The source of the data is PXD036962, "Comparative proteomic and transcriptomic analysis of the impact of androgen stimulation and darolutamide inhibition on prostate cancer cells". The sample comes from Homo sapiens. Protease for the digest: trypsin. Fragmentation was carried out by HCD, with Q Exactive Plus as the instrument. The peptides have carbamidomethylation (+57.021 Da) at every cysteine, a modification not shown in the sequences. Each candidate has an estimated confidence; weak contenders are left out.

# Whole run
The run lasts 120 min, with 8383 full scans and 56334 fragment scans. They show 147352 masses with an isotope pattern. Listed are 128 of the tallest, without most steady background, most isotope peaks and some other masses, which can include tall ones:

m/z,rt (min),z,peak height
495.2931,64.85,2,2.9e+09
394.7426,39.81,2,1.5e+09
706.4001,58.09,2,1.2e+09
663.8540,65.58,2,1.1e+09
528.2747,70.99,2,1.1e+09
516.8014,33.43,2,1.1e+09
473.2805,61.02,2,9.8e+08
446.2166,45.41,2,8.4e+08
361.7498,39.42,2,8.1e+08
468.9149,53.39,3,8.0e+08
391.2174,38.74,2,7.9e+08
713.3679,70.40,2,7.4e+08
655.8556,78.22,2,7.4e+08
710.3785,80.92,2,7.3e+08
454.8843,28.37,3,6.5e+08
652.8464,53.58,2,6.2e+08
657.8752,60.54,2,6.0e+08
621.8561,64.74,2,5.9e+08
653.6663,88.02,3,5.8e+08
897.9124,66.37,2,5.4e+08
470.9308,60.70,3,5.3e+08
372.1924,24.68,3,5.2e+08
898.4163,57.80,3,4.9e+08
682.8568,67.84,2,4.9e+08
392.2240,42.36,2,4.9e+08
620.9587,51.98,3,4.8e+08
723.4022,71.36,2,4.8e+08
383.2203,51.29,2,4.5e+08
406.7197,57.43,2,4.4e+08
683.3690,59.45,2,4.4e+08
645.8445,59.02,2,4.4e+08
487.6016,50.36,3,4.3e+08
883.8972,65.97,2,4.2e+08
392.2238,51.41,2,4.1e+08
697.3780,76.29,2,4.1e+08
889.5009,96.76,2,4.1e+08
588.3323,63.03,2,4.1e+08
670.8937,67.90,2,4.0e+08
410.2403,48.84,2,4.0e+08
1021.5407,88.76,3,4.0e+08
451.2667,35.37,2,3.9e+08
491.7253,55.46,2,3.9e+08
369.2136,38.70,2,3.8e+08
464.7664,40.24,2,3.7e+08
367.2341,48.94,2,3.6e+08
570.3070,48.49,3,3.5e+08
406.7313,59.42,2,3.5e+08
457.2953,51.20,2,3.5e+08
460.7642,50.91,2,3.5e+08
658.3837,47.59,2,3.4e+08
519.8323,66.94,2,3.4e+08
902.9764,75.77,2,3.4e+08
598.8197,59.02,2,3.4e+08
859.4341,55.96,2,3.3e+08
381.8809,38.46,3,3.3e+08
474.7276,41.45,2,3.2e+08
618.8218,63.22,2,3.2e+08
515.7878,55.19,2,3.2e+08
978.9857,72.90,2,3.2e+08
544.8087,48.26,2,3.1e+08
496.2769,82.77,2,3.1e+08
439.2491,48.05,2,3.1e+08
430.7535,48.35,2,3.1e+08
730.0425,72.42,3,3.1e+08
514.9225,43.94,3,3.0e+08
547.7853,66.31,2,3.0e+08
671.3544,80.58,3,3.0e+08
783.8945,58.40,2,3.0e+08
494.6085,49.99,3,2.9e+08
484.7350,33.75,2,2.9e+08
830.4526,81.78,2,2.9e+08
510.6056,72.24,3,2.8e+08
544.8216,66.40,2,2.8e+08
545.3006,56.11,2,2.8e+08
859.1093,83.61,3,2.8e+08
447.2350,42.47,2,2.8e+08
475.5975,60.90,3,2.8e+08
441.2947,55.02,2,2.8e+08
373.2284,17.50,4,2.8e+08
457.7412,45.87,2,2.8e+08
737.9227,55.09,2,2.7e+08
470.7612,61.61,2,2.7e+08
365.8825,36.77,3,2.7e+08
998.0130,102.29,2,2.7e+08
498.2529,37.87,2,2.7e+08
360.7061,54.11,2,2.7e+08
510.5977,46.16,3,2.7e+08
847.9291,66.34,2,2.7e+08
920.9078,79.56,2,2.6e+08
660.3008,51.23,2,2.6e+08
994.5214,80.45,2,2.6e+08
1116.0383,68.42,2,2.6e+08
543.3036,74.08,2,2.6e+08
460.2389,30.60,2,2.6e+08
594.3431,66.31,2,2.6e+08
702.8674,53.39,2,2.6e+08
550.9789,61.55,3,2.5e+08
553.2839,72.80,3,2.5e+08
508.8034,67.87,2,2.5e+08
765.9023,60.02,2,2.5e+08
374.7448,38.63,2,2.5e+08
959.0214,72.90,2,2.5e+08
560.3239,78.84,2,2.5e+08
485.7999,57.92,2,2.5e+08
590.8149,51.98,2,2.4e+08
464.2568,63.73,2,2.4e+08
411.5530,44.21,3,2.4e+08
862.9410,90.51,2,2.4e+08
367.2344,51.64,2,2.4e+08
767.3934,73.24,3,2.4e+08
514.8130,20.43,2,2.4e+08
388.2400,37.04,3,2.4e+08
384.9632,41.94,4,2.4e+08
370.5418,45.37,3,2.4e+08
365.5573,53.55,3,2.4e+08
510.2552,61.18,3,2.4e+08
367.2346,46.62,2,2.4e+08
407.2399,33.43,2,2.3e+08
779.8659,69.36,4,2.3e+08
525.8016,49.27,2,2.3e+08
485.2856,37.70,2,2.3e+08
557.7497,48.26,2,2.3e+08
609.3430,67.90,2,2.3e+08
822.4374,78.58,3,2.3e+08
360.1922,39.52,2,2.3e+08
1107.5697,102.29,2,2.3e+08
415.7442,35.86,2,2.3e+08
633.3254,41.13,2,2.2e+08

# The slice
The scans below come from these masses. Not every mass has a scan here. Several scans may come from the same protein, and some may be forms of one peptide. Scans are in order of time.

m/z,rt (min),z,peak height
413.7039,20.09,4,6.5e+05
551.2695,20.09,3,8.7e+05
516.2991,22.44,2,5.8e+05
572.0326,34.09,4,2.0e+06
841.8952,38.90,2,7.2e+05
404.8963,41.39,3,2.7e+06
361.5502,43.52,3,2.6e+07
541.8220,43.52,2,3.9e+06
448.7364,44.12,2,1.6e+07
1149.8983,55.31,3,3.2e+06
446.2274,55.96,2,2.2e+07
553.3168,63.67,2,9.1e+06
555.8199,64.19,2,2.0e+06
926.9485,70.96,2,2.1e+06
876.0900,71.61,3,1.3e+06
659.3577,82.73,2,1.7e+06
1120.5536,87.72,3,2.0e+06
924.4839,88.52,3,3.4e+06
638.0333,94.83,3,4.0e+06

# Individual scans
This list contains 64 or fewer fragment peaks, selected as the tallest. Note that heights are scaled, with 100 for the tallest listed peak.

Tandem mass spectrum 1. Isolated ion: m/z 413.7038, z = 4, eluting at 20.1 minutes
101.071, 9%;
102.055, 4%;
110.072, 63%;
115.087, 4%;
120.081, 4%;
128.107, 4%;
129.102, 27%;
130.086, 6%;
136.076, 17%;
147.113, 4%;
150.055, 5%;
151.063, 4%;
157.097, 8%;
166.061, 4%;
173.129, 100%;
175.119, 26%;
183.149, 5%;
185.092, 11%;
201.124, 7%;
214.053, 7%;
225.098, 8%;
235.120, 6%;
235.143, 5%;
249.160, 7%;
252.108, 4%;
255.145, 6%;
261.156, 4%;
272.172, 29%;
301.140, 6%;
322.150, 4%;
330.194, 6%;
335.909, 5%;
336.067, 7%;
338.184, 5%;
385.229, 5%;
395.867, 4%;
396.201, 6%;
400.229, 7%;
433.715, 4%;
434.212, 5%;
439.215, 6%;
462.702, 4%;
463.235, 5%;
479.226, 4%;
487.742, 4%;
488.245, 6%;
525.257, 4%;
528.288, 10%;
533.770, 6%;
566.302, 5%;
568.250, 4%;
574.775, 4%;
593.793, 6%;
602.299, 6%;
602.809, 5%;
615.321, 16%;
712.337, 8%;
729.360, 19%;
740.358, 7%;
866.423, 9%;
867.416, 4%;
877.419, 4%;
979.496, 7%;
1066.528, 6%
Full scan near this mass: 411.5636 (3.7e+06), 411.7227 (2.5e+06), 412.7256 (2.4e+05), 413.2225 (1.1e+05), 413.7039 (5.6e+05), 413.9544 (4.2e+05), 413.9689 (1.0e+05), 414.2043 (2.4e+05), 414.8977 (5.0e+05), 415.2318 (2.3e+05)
Labelled peaks: 175.119 (y(1) +R) | 272.172 (y(2) +P) | 400.229 (y(3) +Q) | 528.288 (y(4) +Q) | 615.321 (y(5) +S) | 729.360 (y(6) +N) | 866.423 (y(7) +H) | 433.715 (y(7)^2) | 979.496 (y(8) +I) | 1066.528 (y(9) +S) | 533.770 (y(9)^2) | 602.299 (y(10)^2 +H) | 201.124 (b(2) +SL) | 255.145 (y(2)-NH3) | 712.337 (y(6)-NH3) | 525.257 (y(9)-NH3^2) | 593.793 (y(10)-NH3^2) | 568.250 (b(5)-H2O) | 173.129 (a(2)) | 225.098 (int. HS) | 252.108 (int. HN) | 338.184 (int. HSI) | 101.071 (imm Q) | 110.072 (imm H)
Candidate sequences:
* SLTM[+15.9949]HSIHNSQQPR (confidence 0.99)
From: Spermatogenesis-associated serine-rich protein 2 (SPATS2, Q86XZ4)

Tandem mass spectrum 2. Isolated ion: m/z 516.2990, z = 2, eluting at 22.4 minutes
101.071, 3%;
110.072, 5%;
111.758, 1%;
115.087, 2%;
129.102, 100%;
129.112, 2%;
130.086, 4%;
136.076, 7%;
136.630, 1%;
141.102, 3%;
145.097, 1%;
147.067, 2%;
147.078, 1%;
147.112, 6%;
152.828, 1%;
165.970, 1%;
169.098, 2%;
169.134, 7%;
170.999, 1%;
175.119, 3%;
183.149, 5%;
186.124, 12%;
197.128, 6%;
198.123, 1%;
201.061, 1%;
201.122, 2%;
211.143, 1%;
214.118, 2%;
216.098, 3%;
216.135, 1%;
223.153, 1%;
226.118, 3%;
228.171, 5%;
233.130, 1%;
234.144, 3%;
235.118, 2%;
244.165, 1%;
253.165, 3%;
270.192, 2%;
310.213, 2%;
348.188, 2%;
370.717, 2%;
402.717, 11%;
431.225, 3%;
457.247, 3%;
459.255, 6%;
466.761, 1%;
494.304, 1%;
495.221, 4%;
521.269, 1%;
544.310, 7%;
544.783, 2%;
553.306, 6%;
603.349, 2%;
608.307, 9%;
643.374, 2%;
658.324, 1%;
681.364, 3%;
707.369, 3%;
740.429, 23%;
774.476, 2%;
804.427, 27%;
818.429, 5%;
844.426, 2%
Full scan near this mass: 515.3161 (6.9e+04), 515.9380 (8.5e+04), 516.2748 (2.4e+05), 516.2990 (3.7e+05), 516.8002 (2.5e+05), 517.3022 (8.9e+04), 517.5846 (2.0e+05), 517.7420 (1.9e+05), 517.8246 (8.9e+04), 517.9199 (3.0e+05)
Labelled peaks: 147.112 (y(1) +K) | 234.144 (y(2) +S) | 348.188 (y(3) +N) | 495.221 (y(4) +M[+15.9949]) | 608.307 (y(5) +L) | 707.369 (y(6) +V) | 804.427 (y(7) +P) | 402.717 (y(7)^2) | 466.761 (y(8)^2 +K) | 228.171 (b(2) +VK) | 129.102 (y(1)-H2O) | 130.086 (y(1)-NH3) | 216.135 (y(2)-H2O) | 431.225 (y(4)-CH4SO) | 544.310 (y(5)-CH4SO) | 643.374 (y(6)-CH4SO) | 740.429 (y(7)-CH4SO) | 370.717 (y(7)-CH4SO^2) | 211.143 (b(2)-NH3) | 310.213 (int. PVL) | 457.247 (int. PVLM[+15.9949]) | 658.324 (int. PVLM[+15.9949]NS)
Candidate sequences:
* VKPVLM[+15.9949]NSK (confidence 0.99)
From: Epidermal growth factor receptor substrate 15-like 1 (EPS15L1, Q9UBC2)

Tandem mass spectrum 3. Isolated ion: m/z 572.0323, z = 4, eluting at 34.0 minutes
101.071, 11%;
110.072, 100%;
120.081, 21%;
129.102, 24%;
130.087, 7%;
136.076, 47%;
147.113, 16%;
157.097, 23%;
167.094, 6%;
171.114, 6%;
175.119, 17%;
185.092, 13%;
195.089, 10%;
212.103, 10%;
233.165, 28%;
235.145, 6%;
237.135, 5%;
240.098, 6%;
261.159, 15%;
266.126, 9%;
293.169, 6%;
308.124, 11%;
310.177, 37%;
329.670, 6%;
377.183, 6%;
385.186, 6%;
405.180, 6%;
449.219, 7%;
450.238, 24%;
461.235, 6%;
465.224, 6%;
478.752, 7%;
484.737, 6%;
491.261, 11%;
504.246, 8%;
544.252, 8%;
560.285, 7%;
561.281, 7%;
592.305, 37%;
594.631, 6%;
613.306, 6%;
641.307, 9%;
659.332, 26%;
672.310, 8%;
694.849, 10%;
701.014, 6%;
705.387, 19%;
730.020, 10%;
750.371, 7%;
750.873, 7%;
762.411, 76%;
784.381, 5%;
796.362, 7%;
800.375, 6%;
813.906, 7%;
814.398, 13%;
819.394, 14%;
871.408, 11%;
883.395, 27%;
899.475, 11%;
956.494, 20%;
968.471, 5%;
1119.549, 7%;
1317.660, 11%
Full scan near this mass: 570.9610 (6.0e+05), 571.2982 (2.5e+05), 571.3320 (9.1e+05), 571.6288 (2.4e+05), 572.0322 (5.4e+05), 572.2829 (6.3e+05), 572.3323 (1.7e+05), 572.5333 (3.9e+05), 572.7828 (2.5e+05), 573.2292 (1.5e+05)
Labelled peaks: 175.119 (y(1) +R) | 491.261 (y(4) +STQ) | 592.305 (y(5) +T) | 705.387 (y(6) +L) | 762.411 (y(7) +G) | 899.475 (y(8) +H) | 450.238 (y(8)^2) | 956.494 (y(9) +G) | 478.752 (y(9)^2) | 1119.549 (y(10) +Y) | 560.285 (y(10)^2) | 1317.660 (y(12) +PT) | 659.332 (y(12)^2) | 694.849 (y(13)^2 +A) | 594.631 (y(16)^3 +HQQ) | 701.014 (y(19)^3 +GYV) | 730.020 (y(20)^3 +S) | 185.092 (b(2) +PS) | 405.180 (b(4) +GY) | 504.246 (b(5) +V) | 641.307 (b(6) +H) | 385.186 (b(7)^2 +Q) | 449.219 (b(8)^2 +Q) | 968.471 (b(9) +A) | 484.737 (b(9)^2) | 750.371 (y(14)-NH3^2) | 813.906 (y(15)-H2O^2) | 814.398 (y(15)-NH3^2) | 157.097 (a(2)) | 377.183 (a(4)) | 167.094 (int. GH-CO) | 171.114 (int. GL) | 195.089 (int. GH) | 237.135 (int. VH) | 266.126 (int. HQ) | 308.124 (int. SGY) | 465.224 (int. HQQA) | 101.071 (imm Q) | 110.072 (imm H) | 136.076 (imm Y) | 750.873 (y(14)-NH3^2+i)
Candidate sequences:
* PSGYVHQQAPTYGHGLTSTQR (confidence 0.99)
From: Mediator of RNA polymerase II transcription subunit 12 (MED12, Q93074)

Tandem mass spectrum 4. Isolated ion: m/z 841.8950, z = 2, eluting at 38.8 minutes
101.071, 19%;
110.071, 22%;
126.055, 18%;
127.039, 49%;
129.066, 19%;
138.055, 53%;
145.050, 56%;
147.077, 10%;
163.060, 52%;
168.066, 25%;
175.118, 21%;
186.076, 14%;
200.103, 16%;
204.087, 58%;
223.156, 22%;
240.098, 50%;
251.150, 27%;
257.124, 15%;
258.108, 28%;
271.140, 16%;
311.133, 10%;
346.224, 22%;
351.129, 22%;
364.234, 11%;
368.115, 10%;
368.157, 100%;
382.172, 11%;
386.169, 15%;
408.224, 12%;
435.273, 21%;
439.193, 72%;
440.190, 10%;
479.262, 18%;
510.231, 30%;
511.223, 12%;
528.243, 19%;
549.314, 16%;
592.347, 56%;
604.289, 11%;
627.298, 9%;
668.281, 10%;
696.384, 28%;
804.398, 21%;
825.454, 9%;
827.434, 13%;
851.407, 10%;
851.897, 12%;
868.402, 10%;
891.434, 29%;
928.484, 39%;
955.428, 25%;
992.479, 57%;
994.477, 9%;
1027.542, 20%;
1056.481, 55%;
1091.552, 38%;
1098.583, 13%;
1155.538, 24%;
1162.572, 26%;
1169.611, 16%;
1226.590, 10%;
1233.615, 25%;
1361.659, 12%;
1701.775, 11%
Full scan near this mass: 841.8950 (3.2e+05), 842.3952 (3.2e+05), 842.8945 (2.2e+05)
Labelled peaks: 175.118 (y(1) +R) | 668.281 (y(5)) | 868.402 (y(7) +SI) | 955.428 (y(8) +S) | 1056.481 (y(9) +T) | 1155.538 (y(10) +V) | 1226.590 (y(11) +A) | 258.108 (b(2) +EQ) | 386.169 (b(3) +Q) | 528.243 (b(5) +AA) | 627.298 (b(6) +V) | 1361.659 (b(13)) | 604.289 (y(5)-CH4SO) | 804.398 (y(7)-CH4SO) | 891.434 (y(8)-CH4SO) | 992.479 (y(9)-CH4SO) | 1091.552 (y(10)-CH4SO) | 240.098 (b(2)-H2O) | 368.157 (b(3)-H2O) | 439.193 (b(4)-H2O) | 510.231 (b(5)-H2O) | 511.223 (b(5)-NH3) | 271.140 (int. QAA) | 101.071 (imm Q)
Candidate sequences:
* EQQAAVTSSIM[+15.9949]QAM[+15.9949]R (confidence 0.99)
From: Enhancer of mRNA-decapping protein 4 (EDC4, Q6P2E9)

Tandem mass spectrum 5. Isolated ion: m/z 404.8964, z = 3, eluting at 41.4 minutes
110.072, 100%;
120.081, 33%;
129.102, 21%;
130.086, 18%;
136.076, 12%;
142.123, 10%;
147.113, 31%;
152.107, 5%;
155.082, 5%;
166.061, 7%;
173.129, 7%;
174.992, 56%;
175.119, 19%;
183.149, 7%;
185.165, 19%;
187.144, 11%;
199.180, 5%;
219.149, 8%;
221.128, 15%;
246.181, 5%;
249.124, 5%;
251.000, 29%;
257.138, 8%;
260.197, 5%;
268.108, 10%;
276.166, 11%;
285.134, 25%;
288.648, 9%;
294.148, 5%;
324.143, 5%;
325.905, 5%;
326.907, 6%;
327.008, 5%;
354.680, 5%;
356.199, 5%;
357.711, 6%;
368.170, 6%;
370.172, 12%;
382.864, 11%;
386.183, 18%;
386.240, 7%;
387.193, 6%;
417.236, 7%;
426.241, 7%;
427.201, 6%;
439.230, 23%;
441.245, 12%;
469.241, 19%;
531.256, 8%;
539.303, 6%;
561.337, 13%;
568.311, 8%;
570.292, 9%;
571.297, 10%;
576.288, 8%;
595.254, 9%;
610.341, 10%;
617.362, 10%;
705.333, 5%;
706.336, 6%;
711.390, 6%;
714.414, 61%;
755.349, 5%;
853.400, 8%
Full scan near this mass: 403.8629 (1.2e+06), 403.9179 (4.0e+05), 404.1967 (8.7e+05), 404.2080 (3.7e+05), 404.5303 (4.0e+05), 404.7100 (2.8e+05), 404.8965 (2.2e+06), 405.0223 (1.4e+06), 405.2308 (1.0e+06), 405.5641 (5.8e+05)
Labelled peaks: 147.113 (y(1) +K) | 246.181 (y(2) +V) | 173.129 (y(3)^2 +V) | 617.362 (y(6) +GSQ) | 714.414 (y(7) +P) | 357.711 (y(7)^2) | 426.241 (y(8)^2 +H) | 129.102 (y(1)-H2O) | 130.086 (y(1)-NH3) | 417.236 (y(8)-H2O^2) | 187.144 (a(2)) | 368.170 (int. TFH-H2O) | 370.172 (int. PGSQ) | 386.183 (int. TFH) | 469.241 (int. PGSQV) | 568.311 (int. PGSQVV) | 110.072 (imm H) | 120.081 (imm F)
Candidate sequences:
* LTFHPGSQVVK (confidence 0.99)
From: Arylsulfatase K (ARSK, Q6UWY0)

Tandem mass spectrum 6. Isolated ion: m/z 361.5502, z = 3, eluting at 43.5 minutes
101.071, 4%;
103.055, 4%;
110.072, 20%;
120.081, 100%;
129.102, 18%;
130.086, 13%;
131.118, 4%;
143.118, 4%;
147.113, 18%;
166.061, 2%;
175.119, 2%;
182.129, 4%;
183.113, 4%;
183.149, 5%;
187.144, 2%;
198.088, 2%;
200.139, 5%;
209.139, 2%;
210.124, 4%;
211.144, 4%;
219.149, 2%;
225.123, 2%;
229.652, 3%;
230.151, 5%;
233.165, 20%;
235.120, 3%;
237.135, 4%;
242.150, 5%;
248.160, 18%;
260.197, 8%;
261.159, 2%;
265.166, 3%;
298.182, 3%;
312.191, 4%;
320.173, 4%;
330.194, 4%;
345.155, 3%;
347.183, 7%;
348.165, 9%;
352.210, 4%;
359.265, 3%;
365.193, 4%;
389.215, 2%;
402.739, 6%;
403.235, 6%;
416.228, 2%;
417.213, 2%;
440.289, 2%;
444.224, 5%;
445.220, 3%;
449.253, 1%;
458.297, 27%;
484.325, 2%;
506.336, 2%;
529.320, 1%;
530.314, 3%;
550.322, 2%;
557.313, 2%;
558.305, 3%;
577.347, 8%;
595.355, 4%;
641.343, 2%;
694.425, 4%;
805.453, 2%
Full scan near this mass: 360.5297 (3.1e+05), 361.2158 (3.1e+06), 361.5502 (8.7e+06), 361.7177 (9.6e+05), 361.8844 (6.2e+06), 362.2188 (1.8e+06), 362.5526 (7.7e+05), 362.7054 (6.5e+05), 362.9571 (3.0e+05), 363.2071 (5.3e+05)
Labelled peaks: 147.113 (y(1) +K) | 248.160 (y(2) +T) | 458.297 (y(4) +PI) | 229.652 (y(4)^2) | 595.355 (y(5) +H) | 298.182 (y(5)^2) | 694.425 (y(6) +V) | 261.159 (b(2) +FI) | 389.215 (b(3) +Q) | 129.102 (y(1)-H2O) | 130.086 (y(1)-NH3) | 230.151 (y(2)-H2O) | 440.289 (y(4)-H2O) | 577.347 (y(5)-H2O) | 805.453 (y(7)-NH3) | 402.739 (y(7)-H2O^2) | 403.235 (y(7)-NH3^2) | 233.165 (a(2)) | 183.149 (int. PI-CO) | 209.139 (int. VH-CO) | 211.144 (int. PI) | 235.120 (int. HP) | 237.135 (int. VH) | 242.150 (int. IQ) | 312.191 (int. PIT) | 365.193 (int. QVH) | 449.253 (int. HPIT) | 101.071 (imm Q) | 110.072 (imm H) | 120.081 (imm F)
Candidate sequences:
* FIQVHPITK (confidence 0.99)
From: RNA-binding protein 12 (RBM12, Q9NTZ6)

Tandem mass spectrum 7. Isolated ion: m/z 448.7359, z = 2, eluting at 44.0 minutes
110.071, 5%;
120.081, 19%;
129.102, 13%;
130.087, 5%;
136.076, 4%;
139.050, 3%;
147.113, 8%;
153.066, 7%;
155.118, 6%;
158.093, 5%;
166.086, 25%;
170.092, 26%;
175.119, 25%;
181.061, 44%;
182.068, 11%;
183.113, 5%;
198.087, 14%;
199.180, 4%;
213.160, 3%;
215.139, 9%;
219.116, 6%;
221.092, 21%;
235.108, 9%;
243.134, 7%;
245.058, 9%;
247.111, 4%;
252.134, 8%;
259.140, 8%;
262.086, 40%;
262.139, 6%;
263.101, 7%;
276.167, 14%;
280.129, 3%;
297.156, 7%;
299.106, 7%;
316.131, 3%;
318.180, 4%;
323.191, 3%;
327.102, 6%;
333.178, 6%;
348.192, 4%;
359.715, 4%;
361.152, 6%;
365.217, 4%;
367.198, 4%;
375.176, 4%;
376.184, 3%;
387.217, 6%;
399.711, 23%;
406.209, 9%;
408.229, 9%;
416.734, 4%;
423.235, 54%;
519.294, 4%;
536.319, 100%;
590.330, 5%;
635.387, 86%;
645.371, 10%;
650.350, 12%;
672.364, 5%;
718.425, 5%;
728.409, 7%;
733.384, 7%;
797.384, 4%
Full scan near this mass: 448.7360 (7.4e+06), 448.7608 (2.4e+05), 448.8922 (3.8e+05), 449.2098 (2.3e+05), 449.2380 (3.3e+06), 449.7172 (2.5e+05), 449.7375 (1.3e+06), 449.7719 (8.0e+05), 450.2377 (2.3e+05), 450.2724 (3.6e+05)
Labelled peaks: 175.119 (y(1) +R) | 276.167 (y(2) +T) | 423.235 (y(3) +F) | 536.319 (y(4) +L) | 635.387 (y(5) +V) | 262.086 (b(2) +NM[+15.9949]) | 361.152 (b(3) +V) | 158.093 (y(1)-NH3) | 259.140 (y(2)-NH3) | 406.209 (y(3)-NH3) | 519.294 (y(4)-NH3) | 718.425 (y(6)-CH4SO) | 198.087 (b(2)-CH4SO) | 245.058 (b(2)-NH3) | 297.156 (b(3)-CH4SO) | 213.160 (int. VL) | 219.116 (int. M[+15.9949]V-CO) | 247.111 (int. M[+15.9949]V) | 120.081 (imm F)
Candidate sequences:
* NM[+15.9949]VLFTR (confidence 0.99)
From: Thymocyte nuclear protein 1 (THYN1, Q9P016)

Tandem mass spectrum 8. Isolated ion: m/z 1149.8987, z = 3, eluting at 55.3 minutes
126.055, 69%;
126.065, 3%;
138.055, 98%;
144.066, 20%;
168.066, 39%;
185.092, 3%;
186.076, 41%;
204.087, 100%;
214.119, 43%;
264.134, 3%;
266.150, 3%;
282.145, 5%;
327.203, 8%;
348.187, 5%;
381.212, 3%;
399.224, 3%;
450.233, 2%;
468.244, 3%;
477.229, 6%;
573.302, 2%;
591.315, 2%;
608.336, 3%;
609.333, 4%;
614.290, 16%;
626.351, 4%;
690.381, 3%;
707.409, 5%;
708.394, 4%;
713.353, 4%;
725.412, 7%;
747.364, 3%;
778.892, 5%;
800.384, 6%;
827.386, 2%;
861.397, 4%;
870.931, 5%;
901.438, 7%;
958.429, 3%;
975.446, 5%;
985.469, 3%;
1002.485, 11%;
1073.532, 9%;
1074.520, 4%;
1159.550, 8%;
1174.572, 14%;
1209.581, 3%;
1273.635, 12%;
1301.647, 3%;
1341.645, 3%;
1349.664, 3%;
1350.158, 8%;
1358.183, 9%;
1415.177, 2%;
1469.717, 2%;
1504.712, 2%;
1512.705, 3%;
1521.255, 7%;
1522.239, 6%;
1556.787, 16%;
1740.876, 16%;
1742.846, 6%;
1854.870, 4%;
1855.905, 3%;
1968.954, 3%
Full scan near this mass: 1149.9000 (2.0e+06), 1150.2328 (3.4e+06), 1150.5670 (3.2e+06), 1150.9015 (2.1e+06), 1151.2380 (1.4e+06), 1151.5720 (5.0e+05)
Labelled peaks: 348.187 (y(3) +SNK) | 477.229 (y(4) +E) | 614.290 (y(5) +H) | 713.353 (y(6) +V) | 800.384 (y(7) +S) | 901.438 (y(8) +T) | 1002.485 (y(9) +T) | 1073.532 (y(10) +A) | 1174.572 (y(11) +T) | 1273.635 (y(12) +V) | 1556.787 (y(15) +PSV) | 778.892 (y(15)^2) | 1740.876 (y(17) +PS) | 870.931 (y(17)^2) | 1968.954 (y(19) +NN) | 1358.183 (y(26)^2) | 214.119 (b(2) +VN) | 327.203 (b(3) +L) | 626.351 (b(6) +PTT) | 725.412 (b(7) +V) | 1301.647 (b(12)) | 985.469 (y(9)-NH3) | 1349.664 (y(26)-NH3^2) | 608.336 (b(6)-H2O) | 609.333 (b(6)-NH3) | 707.409 (b(7)-H2O) | 708.394 (b(7)-NH3) | 138.055 (oxonium HexNAc fragment) | 144.066 (oxonium HexNAc fragment) | 168.066 (oxonium HexNAc-2H2O) | 186.076 (oxonium HexNAc-H2O) | 204.087 (oxonium HexNAc) | 1521.255 (Y0^2) | 185.092 (int. PS) | 264.134 (int. PSP-H2O) | 282.145 (int. PSP) | 399.224 (int. PTTV) | 468.244 (int. PSPSV) | 1350.158 (y(26)-NH3^2+i)
Candidate sequences:
* VNLPTTVSNFNNPSPSVVTATTSVHESNK and O-linked sugar of composition HexNAc2 (+406.159 Da), position not fixed by the fragments (confidence 0.90)
From: RNA-binding protein 12 (RBM12, Q9NTZ6)

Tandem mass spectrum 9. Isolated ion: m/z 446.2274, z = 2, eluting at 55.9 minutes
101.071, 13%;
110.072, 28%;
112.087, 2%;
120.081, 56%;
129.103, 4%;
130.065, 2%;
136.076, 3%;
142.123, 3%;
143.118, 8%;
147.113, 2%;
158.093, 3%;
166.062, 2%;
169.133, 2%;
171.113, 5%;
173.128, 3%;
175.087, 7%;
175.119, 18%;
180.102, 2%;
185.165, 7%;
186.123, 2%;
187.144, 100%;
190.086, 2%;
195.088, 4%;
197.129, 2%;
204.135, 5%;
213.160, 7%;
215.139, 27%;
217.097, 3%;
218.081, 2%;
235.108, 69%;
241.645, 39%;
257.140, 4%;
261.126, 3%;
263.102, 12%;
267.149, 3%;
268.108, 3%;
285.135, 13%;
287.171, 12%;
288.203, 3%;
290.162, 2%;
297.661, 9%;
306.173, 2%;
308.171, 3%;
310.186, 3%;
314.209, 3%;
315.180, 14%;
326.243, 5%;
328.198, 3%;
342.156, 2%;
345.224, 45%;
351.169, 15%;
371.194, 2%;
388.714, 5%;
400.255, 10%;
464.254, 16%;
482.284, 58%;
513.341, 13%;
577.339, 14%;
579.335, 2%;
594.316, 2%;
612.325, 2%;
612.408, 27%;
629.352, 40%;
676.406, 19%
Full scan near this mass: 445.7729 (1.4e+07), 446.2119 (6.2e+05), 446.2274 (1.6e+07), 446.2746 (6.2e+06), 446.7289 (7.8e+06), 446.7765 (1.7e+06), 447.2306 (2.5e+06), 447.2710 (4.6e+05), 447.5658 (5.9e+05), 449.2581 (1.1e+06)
Labelled peaks: 175.119 (y(1) +R) | 288.203 (y(2) +L) | 345.224 (y(3) +G) | 482.284 (y(4) +H) | 241.645 (y(4)^2) | 629.352 (y(5) +F) | 315.180 (y(5)^2) | 388.714 (y(6)^2 +F) | 263.102 (b(2) +DF) | 158.093 (y(1)-NH3) | 328.198 (y(3)-NH3) | 612.325 (y(5)-NH3) | 235.108 (a(2)) | 143.118 (int. GL-CO) | 171.113 (int. GL) | 195.088 (int. HG) | 257.140 (int. FH-CO) | 285.135 (int. FH) | 308.171 (int. HGL) | 342.156 (int. FHG) | 110.072 (imm H) | 112.087 (imm R-NH3) | 120.081 (imm F)
Candidate sequences:
* DFFHGLR (confidence 0.99)
From: RNA-binding protein 12 (RBM12, Q9NTZ6)
Apparently also in the isolation window: TLVLLM[+15.9949]GK, 2+, precursor 445.77. Ions: 147.113 (y(1)) | 204.135 (y(2)) | 215.139 (b(2)) | 314.209 (b(3)) | 351.169 (y(3)) | 464.254 (y(4)) | 577.339 (y(5)) | 676.406 (y(6))

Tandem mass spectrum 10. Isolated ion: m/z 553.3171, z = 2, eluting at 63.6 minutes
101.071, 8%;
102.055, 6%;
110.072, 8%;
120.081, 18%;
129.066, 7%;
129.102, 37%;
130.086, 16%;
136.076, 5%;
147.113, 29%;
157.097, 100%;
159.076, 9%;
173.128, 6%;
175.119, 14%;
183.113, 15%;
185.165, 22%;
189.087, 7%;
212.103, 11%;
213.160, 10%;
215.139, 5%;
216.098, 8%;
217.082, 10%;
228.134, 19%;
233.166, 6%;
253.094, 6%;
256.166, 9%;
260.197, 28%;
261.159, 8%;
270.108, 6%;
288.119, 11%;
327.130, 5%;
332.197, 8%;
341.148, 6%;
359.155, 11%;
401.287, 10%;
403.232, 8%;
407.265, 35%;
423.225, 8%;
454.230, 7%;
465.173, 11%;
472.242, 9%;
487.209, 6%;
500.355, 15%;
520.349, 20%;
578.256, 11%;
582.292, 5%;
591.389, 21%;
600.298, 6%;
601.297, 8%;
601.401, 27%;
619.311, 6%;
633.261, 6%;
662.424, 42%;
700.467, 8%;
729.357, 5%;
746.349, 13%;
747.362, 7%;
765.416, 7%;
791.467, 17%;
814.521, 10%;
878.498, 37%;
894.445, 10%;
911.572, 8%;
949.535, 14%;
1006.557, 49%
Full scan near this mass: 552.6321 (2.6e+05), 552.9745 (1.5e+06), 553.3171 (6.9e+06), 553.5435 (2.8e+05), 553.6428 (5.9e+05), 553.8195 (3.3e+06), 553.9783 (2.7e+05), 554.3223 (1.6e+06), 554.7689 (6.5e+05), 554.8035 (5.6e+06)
Labelled peaks: 147.113 (y(1) +K) | 260.197 (y(2) +L) | 407.265 (y(3) +F) | 520.349 (y(4) +L) | 591.389 (y(5) +A) | 662.424 (y(6) +A) | 791.467 (y(7) +E) | 878.498 (y(8) +S) | 949.535 (y(9) +A) | 1006.557 (y(10) +G) | 157.097 (b(2) +VG) | 228.134 (b(3) +A) | 130.086 (y(1)-NH3) | 129.102 (a(2)) | 101.071 (int. GA-CO) | 129.066 (int. GA) | 159.076 (int. AS) | 189.087 (int. SE-CO) | 216.098 (int. GAS) | 217.082 (int. SE) | 233.166 (int. LF-CO) | 256.166 (int. AAL) | 261.159 (int. LF) | 270.108 (int. ASE-H2O) | 288.119 (int. ASE) | 332.197 (int. ALF) | 359.155 (int. ASEA) | 403.232 (int. AALF) | 102.055 (imm E) | 120.081 (imm F)
Candidate sequences:
* VGASEAALFLK (confidence 0.99)
From: Epidermal growth factor receptor substrate 15-like 1 (EPS15L1, Q9UBC2)
Apparently also in the isolation window: IPDHDPAPNVTVLLR, 3+, precursor 552.97. Ions: 175.119 (y(1)) | 401.287 (y(3)) | 500.355 (y(4)) | 578.256 (b(5)) | 601.401 (y(5)) | 700.467 (y(6)) | 746.349 (b(7)) | 911.572 (y(8))

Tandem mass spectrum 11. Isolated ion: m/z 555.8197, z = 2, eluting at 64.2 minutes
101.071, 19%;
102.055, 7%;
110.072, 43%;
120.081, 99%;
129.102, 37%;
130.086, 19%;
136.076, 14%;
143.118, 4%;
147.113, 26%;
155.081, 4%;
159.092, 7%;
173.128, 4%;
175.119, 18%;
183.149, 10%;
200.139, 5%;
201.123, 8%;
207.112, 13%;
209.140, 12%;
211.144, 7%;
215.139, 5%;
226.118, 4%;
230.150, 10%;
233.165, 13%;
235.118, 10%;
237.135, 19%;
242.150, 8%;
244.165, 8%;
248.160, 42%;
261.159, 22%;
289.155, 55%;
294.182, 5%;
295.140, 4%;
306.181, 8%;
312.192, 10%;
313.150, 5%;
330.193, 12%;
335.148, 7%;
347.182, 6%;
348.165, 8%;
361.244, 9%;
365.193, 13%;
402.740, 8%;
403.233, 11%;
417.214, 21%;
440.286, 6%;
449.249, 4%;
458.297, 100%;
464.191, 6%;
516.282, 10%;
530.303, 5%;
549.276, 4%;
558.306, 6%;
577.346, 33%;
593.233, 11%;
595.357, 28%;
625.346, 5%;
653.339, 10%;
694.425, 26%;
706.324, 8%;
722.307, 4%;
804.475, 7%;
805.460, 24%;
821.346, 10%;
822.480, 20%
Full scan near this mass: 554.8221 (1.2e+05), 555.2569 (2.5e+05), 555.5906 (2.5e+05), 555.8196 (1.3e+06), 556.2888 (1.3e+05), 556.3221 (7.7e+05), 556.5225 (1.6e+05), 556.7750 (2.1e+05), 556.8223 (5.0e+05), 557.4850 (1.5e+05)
Against scan 6, this peptide measures about 28.00 Da heavier. Shared peaks include scan 6's y(1), y(2), y(4), y(5) and y(6). Shifted by that mass: that scan's b(2) to 289.155, b(3) to 417.214.
Labelled peaks: 147.113 (y(1) +K) | 248.160 (y(2) +T) | 361.244 (y(3) +I) | 458.297 (y(4) +P) | 595.357 (y(5) +H) | 694.425 (y(6) +V) | 822.480 (y(7) +Q) | 289.155 (b(2) +[+27.9949]-FI) | 417.214 (b(3) +Q) | 516.282 (b(4) +V) | 653.339 (b(5) +H) | 129.102 (y(1)-H2O) | 130.086 (y(1)-NH3) | 230.150 (y(2)-H2O) | 440.286 (y(4)-H2O) | 577.346 (y(5)-H2O) | 804.475 (y(7)-H2O) | 805.460 (y(7)-NH3) | 402.740 (y(7)-H2O^2) | 403.233 (y(7)-NH3^2) | 261.159 (a(2)) | 625.346 (a(5)) | 183.149 (int. PI-CO) | 209.140 (int. VH-CO) | 211.144 (int. PI) | 215.139 (int. IT) | 235.118 (int. HP) | 237.135 (int. VH) | 242.150 (int. IQ) | 294.182 (int. PIT-H2O) | 312.192 (int. PIT) | 365.193 (int. QVH) | 449.249 (int. HPIT) | 101.071 (imm Q) | 110.072 (imm H) | 120.081 (imm F)
Candidate sequences:
* [+27.9949]-FIQVHPITK (confidence 0.85)
* something unlisted (confidence 0.15)
From: RNA-binding protein 12 (RBM12, Q9NTZ6)

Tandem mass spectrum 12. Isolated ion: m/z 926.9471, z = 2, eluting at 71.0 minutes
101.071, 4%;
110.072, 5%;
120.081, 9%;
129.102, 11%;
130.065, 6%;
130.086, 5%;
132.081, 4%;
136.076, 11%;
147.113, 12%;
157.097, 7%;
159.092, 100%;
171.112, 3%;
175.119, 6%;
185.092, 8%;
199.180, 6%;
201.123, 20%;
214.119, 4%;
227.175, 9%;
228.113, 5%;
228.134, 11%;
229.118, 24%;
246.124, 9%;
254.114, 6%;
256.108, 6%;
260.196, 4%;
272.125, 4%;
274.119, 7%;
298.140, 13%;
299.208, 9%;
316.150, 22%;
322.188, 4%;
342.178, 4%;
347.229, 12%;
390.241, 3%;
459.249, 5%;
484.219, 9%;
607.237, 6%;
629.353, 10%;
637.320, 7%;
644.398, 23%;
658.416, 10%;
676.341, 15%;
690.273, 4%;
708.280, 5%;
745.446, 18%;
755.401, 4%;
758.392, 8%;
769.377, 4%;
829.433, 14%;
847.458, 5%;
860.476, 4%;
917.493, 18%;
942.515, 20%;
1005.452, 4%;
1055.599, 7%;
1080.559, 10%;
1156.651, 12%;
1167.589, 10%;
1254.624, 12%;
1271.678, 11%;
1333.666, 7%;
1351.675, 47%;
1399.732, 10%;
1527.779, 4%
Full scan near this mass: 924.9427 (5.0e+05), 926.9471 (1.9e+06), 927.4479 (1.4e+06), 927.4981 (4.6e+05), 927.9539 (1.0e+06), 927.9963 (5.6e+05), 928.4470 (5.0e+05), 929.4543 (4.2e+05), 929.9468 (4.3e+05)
Labelled peaks: 147.113 (y(1) +K) | 260.196 (y(2) +I) | 347.229 (y(3) +S) | 644.398 (y(6) +PTV) | 745.446 (y(7) +T) | 860.476 (y(8) +D) | 917.493 (y(9) +G) | 459.249 (y(9)^2) | 1080.559 (y(10) +Y) | 1167.589 (y(11) +S) | 1254.624 (y(12) +S) | 1351.675 (y(13) +P) | 676.341 (y(13)^2) | 769.377 (y(14)^2 +W) | 229.118 (b(2) +DL) | 316.150 (b(3) +S) | 129.102 (y(1)-H2O) | 130.086 (y(1)-NH3) | 1333.666 (y(13)-H2O) | 298.140 (b(3)-H2O) | 484.219 (b(4)-H2O) | 201.123 (a(2)) | 157.097 (int. PS-CO) | 185.092 (int. PS) | 246.124 (int. SW-CO) | 254.114 (int. PSS-H2O) | 256.108 (int. SW-H2O) | 272.125 (int. PSS) | 274.119 (int. SW) | 607.237 (int. PSSYGD) | 136.076 (imm Y) | 159.092 (imm W)
Candidate sequences:
* DLSWPSSYGDTPTVSIK (confidence 0.90)
From: Tandem C2 domains nuclear protein (TC2N, Q8N9U0)
Apparently also in the isolation window: IGGVQQDTILAEGLHFR, 2+, precursor 927.50. Ions: 171.112 (b(2)) | 175.119 (y(1)) | 228.134 (b(3)) | 322.188 (y(2)) | 629.353 (y(5)) | 758.392 (y(6)) | 829.433 (y(7)) | 942.515 (y(8)) | 1055.599 (y(9)) | 1156.651 (y(10)) | 1271.678 (y(11)) | 1399.732 (y(12))

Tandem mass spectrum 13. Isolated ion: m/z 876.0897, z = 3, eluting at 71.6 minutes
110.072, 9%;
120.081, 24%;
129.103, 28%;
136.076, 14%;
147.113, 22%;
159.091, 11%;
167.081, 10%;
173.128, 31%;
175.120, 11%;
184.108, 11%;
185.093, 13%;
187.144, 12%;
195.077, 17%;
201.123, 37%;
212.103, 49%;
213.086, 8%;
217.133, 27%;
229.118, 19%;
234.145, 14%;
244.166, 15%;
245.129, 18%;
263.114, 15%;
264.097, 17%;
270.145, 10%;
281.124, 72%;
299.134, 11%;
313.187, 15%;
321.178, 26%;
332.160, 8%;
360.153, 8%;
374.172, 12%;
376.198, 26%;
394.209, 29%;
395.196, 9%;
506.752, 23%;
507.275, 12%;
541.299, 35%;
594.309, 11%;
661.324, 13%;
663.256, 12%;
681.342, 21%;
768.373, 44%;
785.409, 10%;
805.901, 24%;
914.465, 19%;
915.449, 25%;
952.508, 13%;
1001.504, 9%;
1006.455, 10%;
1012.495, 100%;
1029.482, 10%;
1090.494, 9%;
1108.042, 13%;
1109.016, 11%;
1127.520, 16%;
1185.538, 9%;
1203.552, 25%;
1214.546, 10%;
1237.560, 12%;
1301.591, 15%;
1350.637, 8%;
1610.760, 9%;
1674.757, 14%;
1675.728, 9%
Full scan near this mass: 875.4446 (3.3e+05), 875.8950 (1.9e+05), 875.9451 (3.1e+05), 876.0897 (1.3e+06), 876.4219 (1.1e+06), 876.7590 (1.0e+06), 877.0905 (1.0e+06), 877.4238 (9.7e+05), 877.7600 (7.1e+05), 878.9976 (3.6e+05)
Labelled peaks: 147.113 (y(1) +K) | 234.145 (y(2) +S) | 321.178 (y(3) +S) | 507.275 (y(5) +SV) | 594.309 (y(6) +S) | 681.342 (y(7) +S) | 768.373 (y(8) +S) | 915.449 (y(9) +F) | 1012.495 (y(10) +P) | 506.752 (y(10)^2) | 1127.520 (y(11) +D) | 1214.546 (y(12) +S) | 1301.591 (y(13) +S) | 1674.757 (y(16) +PFE) | 212.103 (b(2) +NP) | 299.134 (b(3) +S) | 952.508 (b(9)) | 129.103 (y(1)-H2O) | 195.077 (b(2)-NH3) | 281.124 (b(3)-H2O) | 394.209 (b(4)-H2O) | 395.196 (b(4)-NH3) | 184.108 (a(2)) | 167.081 (int. PS-H2O) | 173.128 (int. SL-CO) | 185.093 (int. PS) | 201.123 (int. SL) | 213.086 (int. DP) | 217.133 (int. PF-CO) | 229.118 (int. LD) | 245.129 (int. PF) | 313.187 (int. PSK) | 332.160 (int. PFS) | 374.172 (int. PFE) | 541.299 (int. PSKLD) | 120.081 (imm F)
Candidate sequences:
* NPSLPSKLDPFESSDPFSSSSVSSK (confidence 0.99)
From: Epidermal growth factor receptor substrate 15-like 1 (EPS15L1, Q9UBC2)

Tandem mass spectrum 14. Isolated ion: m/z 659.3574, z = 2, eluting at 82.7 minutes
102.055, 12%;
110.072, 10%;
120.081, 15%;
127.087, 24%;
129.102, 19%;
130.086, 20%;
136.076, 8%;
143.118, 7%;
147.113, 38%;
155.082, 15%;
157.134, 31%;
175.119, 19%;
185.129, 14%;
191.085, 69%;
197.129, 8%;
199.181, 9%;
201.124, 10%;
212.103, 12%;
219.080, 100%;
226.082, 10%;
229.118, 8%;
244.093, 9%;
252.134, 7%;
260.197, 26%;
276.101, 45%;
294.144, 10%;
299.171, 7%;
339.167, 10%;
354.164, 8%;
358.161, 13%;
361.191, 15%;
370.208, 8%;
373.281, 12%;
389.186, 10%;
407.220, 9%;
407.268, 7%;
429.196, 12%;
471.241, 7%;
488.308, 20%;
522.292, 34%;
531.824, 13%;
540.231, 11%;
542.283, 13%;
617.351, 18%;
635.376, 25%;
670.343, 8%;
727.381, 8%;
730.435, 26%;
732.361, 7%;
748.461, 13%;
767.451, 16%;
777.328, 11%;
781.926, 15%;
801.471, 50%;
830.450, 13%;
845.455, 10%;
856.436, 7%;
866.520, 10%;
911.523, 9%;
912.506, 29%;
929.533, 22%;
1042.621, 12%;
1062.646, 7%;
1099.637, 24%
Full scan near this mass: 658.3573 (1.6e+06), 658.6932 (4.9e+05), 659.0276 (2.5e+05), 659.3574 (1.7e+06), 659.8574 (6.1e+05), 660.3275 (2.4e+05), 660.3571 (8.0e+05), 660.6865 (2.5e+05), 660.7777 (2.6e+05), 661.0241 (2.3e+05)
Labelled peaks: 147.113 (y(1) +K) | 260.197 (y(2) +I) | 373.281 (y(3) +I) | 488.308 (y(4) +D) | 617.351 (y(5) +E) | 730.435 (y(6) +L) | 801.471 (y(7) +A) | 929.533 (y(8) +Q) | 1042.621 (y(9) +L) | 1099.637 (y(10) +G) | 219.080 (b(2) +M[+15.9949]A) | 276.101 (b(3) +G) | 389.186 (b(4) +L) | 129.102 (y(1)-H2O) | 130.086 (y(1)-NH3) | 911.523 (y(8)-H2O) | 912.506 (y(8)-NH3) | 155.082 (b(2)-CH4SO) | 212.103 (b(3)-CH4SO) | 191.085 (a(2)) | 361.191 (a(4)) | 157.134 (int. AL-CO) | 185.129 (int. AL) | 201.124 (int. DI-CO) | 229.118 (int. DI) | 299.171 (int. GLQ) | 358.161 (int. LED) | 370.208 (int. AGLQ) | 429.196 (int. ALED) | 102.055 (imm E)
Candidate sequences:
* M[+15.9949]AGLQALEDIIK (confidence 0.99)
From: HEAT repeat-containing protein 5B (HEATR5B, Q9P2D3)

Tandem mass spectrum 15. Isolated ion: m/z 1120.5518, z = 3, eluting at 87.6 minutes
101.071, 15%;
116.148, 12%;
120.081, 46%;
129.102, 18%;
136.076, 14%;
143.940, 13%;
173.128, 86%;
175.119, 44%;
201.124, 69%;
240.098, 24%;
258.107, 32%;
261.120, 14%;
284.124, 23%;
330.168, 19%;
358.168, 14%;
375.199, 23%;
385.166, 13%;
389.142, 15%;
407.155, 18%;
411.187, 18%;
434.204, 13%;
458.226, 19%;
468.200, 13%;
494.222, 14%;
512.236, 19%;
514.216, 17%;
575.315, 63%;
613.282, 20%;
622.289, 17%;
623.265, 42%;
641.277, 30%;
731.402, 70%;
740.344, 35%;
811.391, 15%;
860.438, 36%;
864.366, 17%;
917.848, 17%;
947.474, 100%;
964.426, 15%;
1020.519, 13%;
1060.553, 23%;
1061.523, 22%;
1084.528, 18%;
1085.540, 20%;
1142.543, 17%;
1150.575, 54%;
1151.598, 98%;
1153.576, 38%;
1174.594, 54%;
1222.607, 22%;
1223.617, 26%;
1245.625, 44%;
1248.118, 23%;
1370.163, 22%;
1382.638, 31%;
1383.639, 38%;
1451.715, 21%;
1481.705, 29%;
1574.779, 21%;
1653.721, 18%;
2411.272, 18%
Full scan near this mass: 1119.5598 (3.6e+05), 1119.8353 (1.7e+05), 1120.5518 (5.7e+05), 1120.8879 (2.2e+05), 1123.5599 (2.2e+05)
Labelled peaks: 175.119 (y(1) +R) | 375.199 (y(3) +AE) | 575.315 (y(5) +SL) | 731.402 (y(7) +GV) | 860.438 (y(8) +E) | 947.474 (y(9) +S) | 1060.553 (y(10) +L) | 1174.594 (y(11) +N) | 1245.625 (y(12) +A) | 1574.779 (y(15) +TDL) | 1020.519 (y(20)^2) | 1248.118 (y(25)^2) | 201.124 (b(2) +SL) | 330.168 (b(3) +E) | 458.226 (b(4) +Q) | 864.366 (b(7) +YDQ) | 358.168 (y(3)-NH3) | 1653.721 (b(16)-H2O) | 1084.528 (b(21)-NH3^2) | 1383.639 (b(27)-H2O^2) | 173.128 (a(2)) | 240.098 (int. EQ-H2O) | 258.107 (int. EQ) | 407.155 (int. QYD) | 101.071 (imm Q) | 136.076 (imm Y)
Candidate sequences:
* SLEQYDQVLDGAHGASLTDLANLSEGVSLAER isolated at M+1 (confidence 0.70)
* SLEQYDQ[+0.9840]VLDGAHGASLTDLANLSEGVSLAER (confidence 0.15)
* something unlisted (confidence 0.15)
Either deamidation, or the instrument picked a heavier isotope.
From: Epidermal growth factor receptor substrate 15-like 1 (EPS15L1, Q9UBC2)

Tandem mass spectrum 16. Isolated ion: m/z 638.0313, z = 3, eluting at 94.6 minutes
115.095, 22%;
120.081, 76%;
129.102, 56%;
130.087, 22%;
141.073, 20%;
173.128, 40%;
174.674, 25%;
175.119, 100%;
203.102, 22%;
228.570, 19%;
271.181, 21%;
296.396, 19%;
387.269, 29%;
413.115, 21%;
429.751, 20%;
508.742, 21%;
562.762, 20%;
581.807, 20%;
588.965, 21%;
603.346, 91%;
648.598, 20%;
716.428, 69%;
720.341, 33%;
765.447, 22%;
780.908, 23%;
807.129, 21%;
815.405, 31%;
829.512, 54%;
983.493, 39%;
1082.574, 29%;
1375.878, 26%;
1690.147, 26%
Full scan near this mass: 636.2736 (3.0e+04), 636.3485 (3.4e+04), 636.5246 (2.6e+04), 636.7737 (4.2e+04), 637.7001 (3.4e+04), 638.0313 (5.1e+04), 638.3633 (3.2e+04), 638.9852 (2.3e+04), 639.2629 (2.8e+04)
Labelled peaks: no ion series assigned
Candidate sequences: unidentified

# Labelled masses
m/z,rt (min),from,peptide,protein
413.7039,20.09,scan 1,SLTM[+15.9949]HSIHNSQQPR,SPATS2
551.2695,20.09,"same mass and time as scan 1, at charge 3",SLTM[+15.9949]HSIHNSQQPR,SPATS2
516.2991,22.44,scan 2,VKPVLM[+15.9949]NSK,EPS15L1
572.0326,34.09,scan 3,PSGYVHQQAPTYGHGLTSTQR,MED12
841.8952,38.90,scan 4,EQQAAVTSSIM[+15.9949]QAM[+15.9949]R,EDC4
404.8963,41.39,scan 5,LTFHPGSQVVK,ARSK
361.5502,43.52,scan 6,FIQVHPITK,RBM12
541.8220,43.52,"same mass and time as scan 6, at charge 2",FIQVHPITK,RBM12
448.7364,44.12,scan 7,NM[+15.9949]VLFTR,THYN1
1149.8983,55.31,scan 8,VNLPTTVSNFNNPSPSVVTATTSVHESNK + O-linked sugar of composition HexNAc2 (+406.159 Da) (site open),RBM12
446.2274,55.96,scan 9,DFFHGLR,RBM12
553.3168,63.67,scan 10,VGASEAALFLK,EPS15L1
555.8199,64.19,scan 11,[+27.9949]-FIQVHPITK,RBM12
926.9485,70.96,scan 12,DLSWPSSYGDTPTVSIK,TC2N
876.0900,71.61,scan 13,NPSLPSKLDPFESSDPFSSSSVSSK,EPS15L1
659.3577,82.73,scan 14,M[+15.9949]AGLQALEDIIK,HEATR5B
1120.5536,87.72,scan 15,SLEQYDQVLDGAHGASLTDLANLSEGVSLAER isolated at M+1 (uncertain),EPS15L1
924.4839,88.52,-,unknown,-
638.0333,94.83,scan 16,unknown,-

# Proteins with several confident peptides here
- Scans 2, 10, 13 and 15: 4 peptides of Epidermal growth factor receptor substrate 15-like 1 (EPS15L1, Q9UBC2). These scans cover residues 34-44, 150-158, 560-591 and 695-719 of its 864 residues.
- Scans 6, 8, 9 and 11: 3 peptides of RNA-binding protein 12 (RBM12, Q9NTZ6). These scans cover residues 117-145, 322-328 and 499-507 of its 932 residues.